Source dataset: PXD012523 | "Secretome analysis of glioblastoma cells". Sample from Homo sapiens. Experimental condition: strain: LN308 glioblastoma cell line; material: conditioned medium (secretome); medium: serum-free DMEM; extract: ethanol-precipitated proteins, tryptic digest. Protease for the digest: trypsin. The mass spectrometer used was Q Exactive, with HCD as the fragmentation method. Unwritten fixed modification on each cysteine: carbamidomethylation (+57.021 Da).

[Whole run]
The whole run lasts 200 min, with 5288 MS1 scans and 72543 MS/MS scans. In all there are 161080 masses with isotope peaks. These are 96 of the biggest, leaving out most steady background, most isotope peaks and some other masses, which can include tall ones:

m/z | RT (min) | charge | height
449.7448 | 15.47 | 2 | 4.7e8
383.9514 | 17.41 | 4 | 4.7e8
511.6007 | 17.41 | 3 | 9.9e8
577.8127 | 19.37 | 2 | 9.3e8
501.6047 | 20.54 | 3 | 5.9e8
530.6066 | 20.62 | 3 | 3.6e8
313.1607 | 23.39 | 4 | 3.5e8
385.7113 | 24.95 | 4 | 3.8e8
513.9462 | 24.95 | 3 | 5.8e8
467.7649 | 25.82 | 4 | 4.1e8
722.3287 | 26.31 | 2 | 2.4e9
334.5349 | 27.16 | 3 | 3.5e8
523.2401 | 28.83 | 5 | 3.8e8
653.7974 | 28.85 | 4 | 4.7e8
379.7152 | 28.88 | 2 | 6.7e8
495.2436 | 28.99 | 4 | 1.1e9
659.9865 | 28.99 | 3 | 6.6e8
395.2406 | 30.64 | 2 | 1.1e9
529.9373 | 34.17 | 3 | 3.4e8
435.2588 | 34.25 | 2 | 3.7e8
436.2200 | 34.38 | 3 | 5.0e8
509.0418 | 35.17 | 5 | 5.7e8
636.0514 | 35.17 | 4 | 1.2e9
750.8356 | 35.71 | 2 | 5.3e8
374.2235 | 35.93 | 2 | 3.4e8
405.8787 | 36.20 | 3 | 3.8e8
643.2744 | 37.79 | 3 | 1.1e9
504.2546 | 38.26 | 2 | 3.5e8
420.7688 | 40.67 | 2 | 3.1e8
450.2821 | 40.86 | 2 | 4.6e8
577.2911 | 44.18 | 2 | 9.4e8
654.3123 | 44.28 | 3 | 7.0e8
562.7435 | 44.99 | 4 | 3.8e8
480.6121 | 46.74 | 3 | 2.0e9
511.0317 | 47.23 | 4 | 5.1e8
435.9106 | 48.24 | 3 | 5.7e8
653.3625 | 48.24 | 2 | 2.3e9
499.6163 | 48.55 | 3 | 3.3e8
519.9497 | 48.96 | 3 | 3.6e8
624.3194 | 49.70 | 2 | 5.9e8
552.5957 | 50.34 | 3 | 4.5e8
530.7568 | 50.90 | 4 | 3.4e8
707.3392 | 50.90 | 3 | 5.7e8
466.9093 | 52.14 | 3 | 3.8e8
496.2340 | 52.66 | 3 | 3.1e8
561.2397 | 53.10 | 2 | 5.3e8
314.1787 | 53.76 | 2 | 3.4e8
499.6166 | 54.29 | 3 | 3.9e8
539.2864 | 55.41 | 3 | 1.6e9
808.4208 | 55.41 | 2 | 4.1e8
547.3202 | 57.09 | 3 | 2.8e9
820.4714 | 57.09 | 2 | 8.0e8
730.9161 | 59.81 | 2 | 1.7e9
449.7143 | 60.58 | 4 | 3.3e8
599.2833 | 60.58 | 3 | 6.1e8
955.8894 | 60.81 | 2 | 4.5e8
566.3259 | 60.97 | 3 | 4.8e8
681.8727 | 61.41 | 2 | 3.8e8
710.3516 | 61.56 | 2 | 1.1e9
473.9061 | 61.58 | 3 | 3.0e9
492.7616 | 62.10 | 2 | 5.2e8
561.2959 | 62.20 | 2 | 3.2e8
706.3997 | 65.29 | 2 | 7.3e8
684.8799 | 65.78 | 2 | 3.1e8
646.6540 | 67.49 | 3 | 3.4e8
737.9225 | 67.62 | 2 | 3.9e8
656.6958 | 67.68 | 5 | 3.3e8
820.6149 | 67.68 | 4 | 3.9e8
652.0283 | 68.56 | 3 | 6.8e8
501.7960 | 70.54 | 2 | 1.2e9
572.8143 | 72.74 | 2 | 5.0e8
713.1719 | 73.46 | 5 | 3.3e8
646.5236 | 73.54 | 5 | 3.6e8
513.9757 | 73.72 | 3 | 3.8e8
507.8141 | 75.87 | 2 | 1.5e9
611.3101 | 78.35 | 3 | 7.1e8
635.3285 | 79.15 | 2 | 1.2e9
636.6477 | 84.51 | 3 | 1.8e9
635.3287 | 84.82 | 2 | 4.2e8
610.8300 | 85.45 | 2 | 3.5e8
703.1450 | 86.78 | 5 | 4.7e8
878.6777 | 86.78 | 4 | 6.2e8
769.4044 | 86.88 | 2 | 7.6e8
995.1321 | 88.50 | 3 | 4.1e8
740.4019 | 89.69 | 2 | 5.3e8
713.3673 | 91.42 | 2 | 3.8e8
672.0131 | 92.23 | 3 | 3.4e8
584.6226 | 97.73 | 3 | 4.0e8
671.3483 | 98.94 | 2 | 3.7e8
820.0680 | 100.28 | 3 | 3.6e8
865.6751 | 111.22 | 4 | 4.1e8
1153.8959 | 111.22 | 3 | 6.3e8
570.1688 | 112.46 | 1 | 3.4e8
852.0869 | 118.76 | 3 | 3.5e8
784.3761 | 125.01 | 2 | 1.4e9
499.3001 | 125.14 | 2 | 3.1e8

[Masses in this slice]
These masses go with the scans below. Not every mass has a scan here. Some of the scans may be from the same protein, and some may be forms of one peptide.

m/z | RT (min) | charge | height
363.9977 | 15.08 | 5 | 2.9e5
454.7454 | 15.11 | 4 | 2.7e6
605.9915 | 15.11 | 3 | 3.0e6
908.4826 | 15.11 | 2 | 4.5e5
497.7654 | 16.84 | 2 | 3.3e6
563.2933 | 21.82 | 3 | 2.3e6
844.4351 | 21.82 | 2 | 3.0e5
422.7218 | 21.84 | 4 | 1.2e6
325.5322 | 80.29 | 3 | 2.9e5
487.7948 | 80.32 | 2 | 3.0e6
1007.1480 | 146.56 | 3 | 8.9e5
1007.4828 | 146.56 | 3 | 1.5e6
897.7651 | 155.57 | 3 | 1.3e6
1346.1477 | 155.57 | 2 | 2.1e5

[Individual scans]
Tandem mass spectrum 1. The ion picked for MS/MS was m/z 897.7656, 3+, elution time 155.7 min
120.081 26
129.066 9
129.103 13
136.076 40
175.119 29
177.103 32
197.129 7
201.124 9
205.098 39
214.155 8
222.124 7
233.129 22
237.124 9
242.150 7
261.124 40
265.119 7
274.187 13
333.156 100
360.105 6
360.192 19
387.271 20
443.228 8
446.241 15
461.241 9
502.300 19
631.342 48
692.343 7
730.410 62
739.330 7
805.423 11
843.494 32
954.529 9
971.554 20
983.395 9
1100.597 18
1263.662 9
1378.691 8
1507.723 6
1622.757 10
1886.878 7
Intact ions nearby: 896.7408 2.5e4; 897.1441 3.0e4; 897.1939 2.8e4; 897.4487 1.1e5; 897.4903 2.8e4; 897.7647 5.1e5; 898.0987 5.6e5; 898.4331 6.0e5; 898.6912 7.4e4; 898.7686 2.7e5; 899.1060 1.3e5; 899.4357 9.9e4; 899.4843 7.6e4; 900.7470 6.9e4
Candidates, best first:
#1 GFQIPYVTYDEDYEQLVEDIVR: near certain
Protein: Signal peptide, CUB and EGF-like domain-containing protein 3 (SCUBE3, Q8IX30)
Peak labels:
  175.119 y1
  274.187 y2
  387.271 y3
  502.300 y4
  631.342 y5
  730.410 y6
  843.494 y7
  971.554 y8
  1100.597 y9
  1263.662 y10
  1378.691 y11
  1507.723 y12
  1622.757 y13
  1886.878 y15
  205.098 b2
  333.156 b3
  446.241 b4
  805.423 b7
  954.529 y8-NH3
  177.103 a2
  201.124 internal VT
  214.155 internal QI-CO
  233.129 internal PY-CO
  237.124 internal TY-CO
  242.150 internal QI
  261.124 internal PY
  265.119 internal TY
  360.105 internal DED
  360.192 internal PYV
  461.241 internal PYVT
  739.330 internal PYVTYD
  120.081 immonium F
  136.076 immonium Y

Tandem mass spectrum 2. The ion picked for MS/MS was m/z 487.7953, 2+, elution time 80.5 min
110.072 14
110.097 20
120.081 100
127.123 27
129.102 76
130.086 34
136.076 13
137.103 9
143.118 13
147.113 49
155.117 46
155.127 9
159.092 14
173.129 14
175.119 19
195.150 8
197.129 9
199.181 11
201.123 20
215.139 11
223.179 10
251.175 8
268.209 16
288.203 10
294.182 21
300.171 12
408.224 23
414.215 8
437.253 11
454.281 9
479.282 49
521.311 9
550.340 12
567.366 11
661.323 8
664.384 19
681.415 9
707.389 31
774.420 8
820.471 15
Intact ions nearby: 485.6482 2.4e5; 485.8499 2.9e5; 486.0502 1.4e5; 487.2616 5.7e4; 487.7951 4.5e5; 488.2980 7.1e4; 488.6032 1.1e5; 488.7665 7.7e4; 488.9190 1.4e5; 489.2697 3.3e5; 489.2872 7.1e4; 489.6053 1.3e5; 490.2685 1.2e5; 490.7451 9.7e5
Candidates, best first:
#1 (+26)-KLWINFK: very likely
Protein: Signal peptide, CUB and EGF-like domain-containing protein 3 (SCUBE3, Q8IX30)
Peak labels:
  147.113 y1
  294.182 y2
  408.224 y3
  521.311 y4
  707.389 y5
  820.471 y6
  155.117 b1
  454.281 b3
  567.366 b4
  681.415 b5
  129.102 y1-H2O
  130.086 y1-NH3
  251.175 b2-NH3
  437.253 b3-NH3
  550.340 b4-NH3
  664.384 b5-NH3
  127.123 a1
  479.282 prec-NH3^2
  300.171 internal LW
  414.215 internal WIN
  120.081 immonium F
  159.092 immonium W

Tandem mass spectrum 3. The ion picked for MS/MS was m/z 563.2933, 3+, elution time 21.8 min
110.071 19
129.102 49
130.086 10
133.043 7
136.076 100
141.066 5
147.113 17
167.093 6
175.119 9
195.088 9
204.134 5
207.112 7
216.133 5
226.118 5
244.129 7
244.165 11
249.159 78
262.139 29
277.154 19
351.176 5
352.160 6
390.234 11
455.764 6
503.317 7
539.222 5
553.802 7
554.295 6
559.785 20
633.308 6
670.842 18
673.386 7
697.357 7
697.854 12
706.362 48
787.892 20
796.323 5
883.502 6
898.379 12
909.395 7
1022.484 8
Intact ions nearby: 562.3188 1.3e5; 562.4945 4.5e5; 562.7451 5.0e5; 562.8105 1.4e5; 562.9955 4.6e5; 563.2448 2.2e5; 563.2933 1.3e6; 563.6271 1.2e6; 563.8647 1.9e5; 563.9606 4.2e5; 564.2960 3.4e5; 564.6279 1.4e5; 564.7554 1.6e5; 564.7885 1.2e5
Candidates, best first:
#1 LYASENHQEILKDK: near certain
Protein: Signal peptide, CUB and EGF-like domain-containing protein 3 (SCUBE3, Q8IX30) (or a close relative)
Peak labels:
  147.113 y1
  262.139 y2
  390.234 y3
  503.317 y4
  670.842 y11^2
  706.362 y12^2
  787.892 y13^2
  277.154 b2
  129.102 y1-H2O
  130.086 y1-NH3
  244.129 y2-H2O
  553.802 y9-H2O^2
  554.295 y9-NH3^2
  697.357 y12-H2O^2
  697.854 y12-NH3^2
  249.159 a2
  110.071 immonium H
  136.076 immonium Y

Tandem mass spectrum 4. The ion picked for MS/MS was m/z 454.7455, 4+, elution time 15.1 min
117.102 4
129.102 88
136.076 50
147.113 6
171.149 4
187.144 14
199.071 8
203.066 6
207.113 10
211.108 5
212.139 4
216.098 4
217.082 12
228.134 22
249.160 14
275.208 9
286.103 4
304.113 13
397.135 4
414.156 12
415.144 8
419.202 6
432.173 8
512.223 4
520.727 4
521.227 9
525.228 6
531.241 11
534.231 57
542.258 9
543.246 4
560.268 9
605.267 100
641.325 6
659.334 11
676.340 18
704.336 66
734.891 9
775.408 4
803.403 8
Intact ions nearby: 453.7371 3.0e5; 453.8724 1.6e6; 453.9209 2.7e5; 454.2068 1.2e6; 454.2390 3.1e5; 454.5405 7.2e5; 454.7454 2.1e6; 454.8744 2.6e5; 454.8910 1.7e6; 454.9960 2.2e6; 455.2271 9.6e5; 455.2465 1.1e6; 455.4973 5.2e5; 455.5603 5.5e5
Candidates, best first:
#1 LYASENHQEILKDKK: toss-up
Protein: Signal peptide, CUB and EGF-like domain-containing protein 3 (SCUBE3, Q8IX30) (or a close relative), if the peptide is right
Peak labels:
  147.113 y1
  275.208 y2
  734.891 y12^2
  129.102 y1-H2O
  249.160 a2
  136.076 immonium Y

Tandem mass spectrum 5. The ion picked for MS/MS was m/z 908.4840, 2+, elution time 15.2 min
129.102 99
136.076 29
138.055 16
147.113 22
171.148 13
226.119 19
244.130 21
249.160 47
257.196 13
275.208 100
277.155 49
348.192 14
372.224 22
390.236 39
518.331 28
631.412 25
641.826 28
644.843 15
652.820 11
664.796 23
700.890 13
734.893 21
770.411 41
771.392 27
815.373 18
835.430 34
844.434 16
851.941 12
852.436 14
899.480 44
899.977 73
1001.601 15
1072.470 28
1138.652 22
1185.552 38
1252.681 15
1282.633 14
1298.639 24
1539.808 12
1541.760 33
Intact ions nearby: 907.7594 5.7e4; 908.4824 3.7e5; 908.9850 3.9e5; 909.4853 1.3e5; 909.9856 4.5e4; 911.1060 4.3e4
Relative to scan 3, this peptide measures about 128.10 Da heavier. Shared peaks include that scan's b2 and y1. Moved by the same mass, divided by the ion's charge: that scan's y2 to 390.236 (y3 here), y3 to 518.331 (y4 here), y4 to 631.412 (y5 here), y11^2 to 734.893 (y12^2 here), y12^2 to 770.411 (y13^2 here).
Candidates, best first:
#1 LYASENHQEILKDKK: near certain
Protein: Signal peptide, CUB and EGF-like domain-containing protein 3 (SCUBE3, Q8IX30) (or a close relative)
Peak labels:
  147.113 y1
  275.208 y2
  390.236 y3
  518.331 y4
  631.412 y5
  1001.601 y8
  1138.652 y9
  734.893 y12^2
  1539.808 y13
  770.411 y13^2
  851.941 y14^2
  277.155 b2
  348.192 b3
  815.373 b7
  1072.470 b9
  1185.552 b10
  1298.639 b11
  1541.760 b13
  771.392 b13^2
  835.430 b14^2
  129.102 y1-H2O
  257.196 y2-H2O
  372.224 y3-H2O
  249.160 a2
  899.480 prec-H2O^2
  899.977 prec-NH3^2
  244.130 internal KD
  136.076 immonium Y
  852.436 y14^2 M+1

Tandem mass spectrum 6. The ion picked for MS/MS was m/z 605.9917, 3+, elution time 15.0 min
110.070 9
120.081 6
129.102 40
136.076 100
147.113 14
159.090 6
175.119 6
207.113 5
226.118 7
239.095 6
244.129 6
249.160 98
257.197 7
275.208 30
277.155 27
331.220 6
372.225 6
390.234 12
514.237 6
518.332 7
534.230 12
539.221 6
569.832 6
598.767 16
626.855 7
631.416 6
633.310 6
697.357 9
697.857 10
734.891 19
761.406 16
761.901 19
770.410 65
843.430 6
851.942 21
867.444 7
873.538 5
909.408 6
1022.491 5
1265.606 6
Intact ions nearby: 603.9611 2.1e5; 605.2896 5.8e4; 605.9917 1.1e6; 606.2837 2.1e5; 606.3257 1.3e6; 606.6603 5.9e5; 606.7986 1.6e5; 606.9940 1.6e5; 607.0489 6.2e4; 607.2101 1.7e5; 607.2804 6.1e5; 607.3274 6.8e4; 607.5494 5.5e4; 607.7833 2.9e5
The same neutral mass as scan 5, in a different charge state and at about the same time. The peaks in common include scan 5's y1, y2, y3, y4, y5, y12^2, y13^2 and y14^2.
Candidates, best first:
#1 LYASENHQEILKDKK: near certain
Protein: Signal peptide, CUB and EGF-like domain-containing protein 3 (SCUBE3, Q8IX30) (or a close relative)
Peak labels:
  147.113 y1
  275.208 y2
  390.234 y3
  518.332 y4
  631.416 y5
  873.538 y7
  569.832 y9^2
  626.855 y10^2
  734.891 y12^2
  770.410 y13^2
  851.942 y14^2
  277.155 b2
  129.102 y1-H2O
  257.197 y2-H2O
  372.225 y3-H2O
  761.406 y13-H2O^2
  761.901 y13-NH3^2
  843.430 y14-NH3^2
  249.160 a2
  244.129 internal KD
  110.070 immonium H
  136.076 immonium Y

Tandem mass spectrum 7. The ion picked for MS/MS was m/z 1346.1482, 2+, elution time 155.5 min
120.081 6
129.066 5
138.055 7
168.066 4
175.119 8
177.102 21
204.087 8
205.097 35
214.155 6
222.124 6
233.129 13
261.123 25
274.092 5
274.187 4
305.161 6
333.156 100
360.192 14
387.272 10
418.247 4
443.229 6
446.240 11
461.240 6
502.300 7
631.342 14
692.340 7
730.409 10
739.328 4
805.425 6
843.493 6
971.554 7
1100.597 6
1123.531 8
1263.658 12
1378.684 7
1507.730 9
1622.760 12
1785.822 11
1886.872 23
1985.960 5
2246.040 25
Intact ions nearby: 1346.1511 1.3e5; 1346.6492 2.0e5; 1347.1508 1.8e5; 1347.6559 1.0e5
The same neutral mass as scan 1, in a different charge state and at about the same time. Shared peaks include that scan's y7, y8, y9, y10, y11, y12, y13 and y15.
Candidates, best first:
#1 GFQIPYVTYDEDYEQLVEDIVR: near certain
Protein: Signal peptide, CUB and EGF-like domain-containing protein 3 (SCUBE3, Q8IX30)
Peak labels:
  175.119 y1
  274.187 y2
  387.272 y3
  502.300 y4
  631.342 y5
  730.409 y6
  843.493 y7
  971.554 y8
  1100.597 y9
  1263.658 y10
  1378.684 y11
  1507.730 y12
  1622.760 y13
  1785.822 y14
  1886.872 y15
  2246.040 y18
  1123.531 y18^2
  205.097 b2
  333.156 b3
  446.240 b4
  805.425 b7
  177.102 a2
  305.161 a3
  418.247 a4
  233.129 internal PY-CO
  261.123 internal PY
  360.192 internal PYV
  461.240 internal PYVT
  739.328 internal PYVTYD
  120.081 immonium F

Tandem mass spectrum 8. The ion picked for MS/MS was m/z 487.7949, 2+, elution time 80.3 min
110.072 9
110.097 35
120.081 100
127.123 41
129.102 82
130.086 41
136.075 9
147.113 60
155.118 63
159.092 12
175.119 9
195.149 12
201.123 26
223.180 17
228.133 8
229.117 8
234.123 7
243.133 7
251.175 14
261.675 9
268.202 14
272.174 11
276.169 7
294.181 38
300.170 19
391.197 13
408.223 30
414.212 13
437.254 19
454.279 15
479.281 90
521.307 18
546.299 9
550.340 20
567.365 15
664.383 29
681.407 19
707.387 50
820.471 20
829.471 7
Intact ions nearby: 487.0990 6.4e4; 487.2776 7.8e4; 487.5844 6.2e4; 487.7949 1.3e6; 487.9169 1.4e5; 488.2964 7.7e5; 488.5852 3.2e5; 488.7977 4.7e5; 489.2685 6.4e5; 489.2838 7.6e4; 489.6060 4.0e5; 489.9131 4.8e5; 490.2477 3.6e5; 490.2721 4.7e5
The same precursor as scan 2 and at about the same time. The peaks in common include scan 2's b4, b5, y1, y2, y3, y4, y5 and y6.
Candidates, best first:
#1 (+26)-KLWINFK: very likely
Protein: Signal peptide, CUB and EGF-like domain-containing protein 3 (SCUBE3, Q8IX30)
Peak labels:
  147.113 y1
  294.181 y2
  408.223 y3
  521.307 y4
  707.387 y5
  820.471 y6
  155.118 b1
  268.202 b2
  454.279 b3
  567.365 b4
  681.407 b5
  129.102 y1-H2O
  130.086 y1-NH3
  276.169 y2-H2O
  391.197 y3-NH3
  251.175 b2-NH3
  437.254 b3-NH3
  550.340 b4-NH3
  664.383 b5-NH3
  127.123 a1
  479.281 prec-NH3^2
  228.133 internal IN
  272.174 internal LW-CO
  300.170 internal LW
  414.212 internal WIN
  120.081 immonium F
  159.092 immonium W

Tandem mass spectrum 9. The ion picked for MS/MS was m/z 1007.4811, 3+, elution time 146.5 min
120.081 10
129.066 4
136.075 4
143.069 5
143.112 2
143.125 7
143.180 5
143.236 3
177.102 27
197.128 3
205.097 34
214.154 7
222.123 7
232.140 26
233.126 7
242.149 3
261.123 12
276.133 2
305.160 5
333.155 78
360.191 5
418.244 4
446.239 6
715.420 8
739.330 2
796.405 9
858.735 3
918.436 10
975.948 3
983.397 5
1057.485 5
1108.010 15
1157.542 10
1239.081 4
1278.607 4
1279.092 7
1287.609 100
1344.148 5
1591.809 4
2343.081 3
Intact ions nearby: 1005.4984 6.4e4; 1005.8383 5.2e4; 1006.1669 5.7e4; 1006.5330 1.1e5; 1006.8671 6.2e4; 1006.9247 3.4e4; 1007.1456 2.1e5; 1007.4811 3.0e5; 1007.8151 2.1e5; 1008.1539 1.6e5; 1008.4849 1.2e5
Candidates, best first:
#1 GFQIPYVTYDEDYEQLVEDIVRDGR via the M+1 peak: near certain
Protein: Signal peptide, CUB and EGF-like domain-containing protein 3 (SCUBE3, Q8IX30)
Peak labels:
  232.140 y2
  715.420 y6
  1591.809 y13
  796.405 y13^2
  918.436 y15^2
  975.948 y16^2
  1057.485 y17^2
  1108.010 y18^2
  1157.542 y19^2
  1239.081 y20^2
  1287.609 y21^2
  1344.148 y22^2
  205.097 b2
  333.155 b3
  446.239 b4
  1279.092 y21-NH3^2
  177.102 a2
  305.160 a3
  418.244 a4
  214.154 internal QI-CO
  233.126 internal PY-CO
  242.149 internal QI
  261.123 internal PY
  276.133 internal FQ
  360.191 internal PYV
  739.330 internal PYVTYD
  120.081 immonium F
  136.075 immonium Y

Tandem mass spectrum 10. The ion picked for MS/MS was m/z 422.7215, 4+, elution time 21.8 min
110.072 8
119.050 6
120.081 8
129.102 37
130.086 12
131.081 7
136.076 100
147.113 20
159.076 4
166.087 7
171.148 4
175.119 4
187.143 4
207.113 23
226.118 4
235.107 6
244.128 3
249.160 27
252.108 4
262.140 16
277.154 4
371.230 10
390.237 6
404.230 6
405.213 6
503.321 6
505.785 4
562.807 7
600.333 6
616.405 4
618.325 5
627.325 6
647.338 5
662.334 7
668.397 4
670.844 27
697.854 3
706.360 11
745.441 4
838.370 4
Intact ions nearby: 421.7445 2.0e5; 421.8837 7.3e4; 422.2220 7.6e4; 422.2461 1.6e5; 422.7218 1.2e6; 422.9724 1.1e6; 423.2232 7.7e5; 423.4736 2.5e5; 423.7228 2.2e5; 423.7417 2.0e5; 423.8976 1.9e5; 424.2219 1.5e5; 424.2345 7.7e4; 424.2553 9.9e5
Same neutral mass as scan 3, in a different charge state and at about the same time. Recurring here: scan 3's b2, y1, y2, y3, y4, y11^2 and y12^2.
Candidates, best first:
#1 LYASENHQEILKDK: near certain
Protein: Signal peptide, CUB and EGF-like domain-containing protein 3 (SCUBE3, Q8IX30) (or a close relative)
Peak labels:
  147.113 y1
  262.140 y2
  390.237 y3
  503.321 y4
  616.405 y5
  745.441 y6
  505.785 y8^2
  562.807 y9^2
  627.325 y10^2
  670.844 y11^2
  706.360 y12^2
  277.154 b2
  129.102 y1-H2O
  130.086 y1-NH3
  244.128 y2-H2O
  618.325 y10-H2O^2
  662.334 y11-NH3^2
  697.854 y12-NH3^2
  249.160 a2
  131.081 internal AS-CO
  159.076 internal AS
  207.113 internal YA-CO
  235.107 internal YA
  252.108 internal NH
  110.072 immonium H
  136.076 immonium Y

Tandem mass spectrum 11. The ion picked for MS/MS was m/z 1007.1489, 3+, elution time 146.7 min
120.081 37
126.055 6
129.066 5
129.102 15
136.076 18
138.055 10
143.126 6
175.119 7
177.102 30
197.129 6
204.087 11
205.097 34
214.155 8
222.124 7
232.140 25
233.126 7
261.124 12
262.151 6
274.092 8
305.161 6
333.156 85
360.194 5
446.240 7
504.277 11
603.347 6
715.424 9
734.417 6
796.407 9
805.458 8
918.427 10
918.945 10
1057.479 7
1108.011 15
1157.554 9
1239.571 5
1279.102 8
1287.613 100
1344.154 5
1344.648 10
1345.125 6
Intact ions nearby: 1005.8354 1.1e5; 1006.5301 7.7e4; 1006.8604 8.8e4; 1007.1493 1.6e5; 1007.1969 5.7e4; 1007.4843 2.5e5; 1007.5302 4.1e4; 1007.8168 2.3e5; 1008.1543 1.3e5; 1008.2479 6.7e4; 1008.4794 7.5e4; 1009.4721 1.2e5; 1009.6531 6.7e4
Relative to scan 7, this peptide measures about 328.14 Da heavier. The peaks in common include that scan's b2, b3, b4 and y1. Shifted by that mass, divided by the ion's charge: scan 7's y3 to 715.424 (y6 here), y18^2 to 1287.613 (y21^2 here).
Candidates, best first:
#1 GFQIPYVTYDEDYEQLVEDIVRDGR: very likely
Protein: Signal peptide, CUB and EGF-like domain-containing protein 3 (SCUBE3, Q8IX30)
Peak labels:
  175.119 y1
  232.140 y2
  715.424 y6
  796.407 y13^2
  1057.479 y17^2
  1108.011 y18^2
  1157.554 y19^2
  1287.613 y21^2
  1344.154 y22^2
  205.097 b2
  333.156 b3
  446.240 b4
  1279.102 y21-NH3^2
  177.102 a2
  305.161 a3
  233.126 internal PY-CO
  261.124 internal PY
  360.194 internal PYV
  120.081 immonium F
  136.076 immonium Y
  1344.648 y22^2 M+1

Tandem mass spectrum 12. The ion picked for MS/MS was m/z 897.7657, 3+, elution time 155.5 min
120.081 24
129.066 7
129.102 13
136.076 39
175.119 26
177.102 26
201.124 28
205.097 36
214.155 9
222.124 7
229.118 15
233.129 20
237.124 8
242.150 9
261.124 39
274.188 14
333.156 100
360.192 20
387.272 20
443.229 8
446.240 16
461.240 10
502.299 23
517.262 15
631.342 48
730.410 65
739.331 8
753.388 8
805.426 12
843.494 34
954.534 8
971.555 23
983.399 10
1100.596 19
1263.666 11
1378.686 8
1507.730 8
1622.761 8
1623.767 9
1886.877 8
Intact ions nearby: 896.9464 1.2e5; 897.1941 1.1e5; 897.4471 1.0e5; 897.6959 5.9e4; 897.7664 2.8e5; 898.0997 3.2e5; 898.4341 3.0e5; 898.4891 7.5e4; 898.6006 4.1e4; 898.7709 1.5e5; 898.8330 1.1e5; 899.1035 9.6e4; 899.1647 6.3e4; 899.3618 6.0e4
The same precursor as scan 1 and at about the same time. Shared peaks include scan 1's y7, y8, y9, y10, y11, y12, y13 and y15.
Candidates, best first:
#1 GFQIPYVTYDEDYEQLVEDIVR: near certain
Protein: Signal peptide, CUB and EGF-like domain-containing protein 3 (SCUBE3, Q8IX30)
Peak labels:
  175.119 y1
  274.188 y2
  387.272 y3
  502.299 y4
  631.342 y5
  730.410 y6
  843.494 y7
  971.555 y8
  1100.596 y9
  1263.666 y10
  1378.686 y11
  1507.730 y12
  1622.761 y13
  1886.877 y15
  205.097 b2
  333.156 b3
  446.240 b4
  805.426 b7
  954.534 y8-NH3
  177.102 a2
  201.124 internal VT
  214.155 internal QI-CO
  229.118 internal VE
  233.129 internal PY-CO
  242.150 internal QI
  261.124 internal PY
  360.192 internal PYV
  461.240 internal PYVT
  739.331 internal PYVTYD
  120.081 immonium F
  136.076 immonium Y
  1623.767 y13 M+1

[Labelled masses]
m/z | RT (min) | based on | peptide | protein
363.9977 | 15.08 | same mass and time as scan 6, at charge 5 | LYASENHQEILKDKK | SCUBE3 (or a close relative)
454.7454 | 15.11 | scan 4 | LYASENHQEILKDKK (uncertain) | SCUBE3 (or a close relative), if the peptide is right
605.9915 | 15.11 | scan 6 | LYASENHQEILKDKK | SCUBE3 (or a close relative)
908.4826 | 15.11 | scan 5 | LYASENHQEILKDKK | SCUBE3 (or a close relative)
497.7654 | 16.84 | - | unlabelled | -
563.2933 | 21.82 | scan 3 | LYASENHQEILKDK | SCUBE3 (or a close relative)
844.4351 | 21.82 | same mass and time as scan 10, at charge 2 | LYASENHQEILKDK | SCUBE3 (or a close relative)
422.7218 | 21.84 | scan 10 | LYASENHQEILKDK | SCUBE3 (or a close relative)
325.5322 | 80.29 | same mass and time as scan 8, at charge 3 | (+26)-KLWINFK | SCUBE3
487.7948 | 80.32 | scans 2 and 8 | (+26)-KLWINFK | SCUBE3
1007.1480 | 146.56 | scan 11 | GFQIPYVTYDEDYEQLVEDIVRDGR | SCUBE3
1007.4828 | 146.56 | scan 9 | GFQIPYVTYDEDYEQLVEDIVRDGR via the M+1 peak | SCUBE3
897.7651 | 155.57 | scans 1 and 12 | GFQIPYVTYDEDYEQLVEDIVR | SCUBE3
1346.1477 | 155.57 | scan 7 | GFQIPYVTYDEDYEQLVEDIVR | SCUBE3

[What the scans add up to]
- Scans 1, 2, 3, 5, 6, 7, 8, 9, 10, 11 and 12: 5 peptides of Signal peptide, CUB and EGF-like domain-containing protein 3 (SCUBE3, Q8IX30). These scans cover residues 893-899 and 908-947 of its 993 residues. 2 of the peptides could also come from a close relative. Scan 4 may belong here too.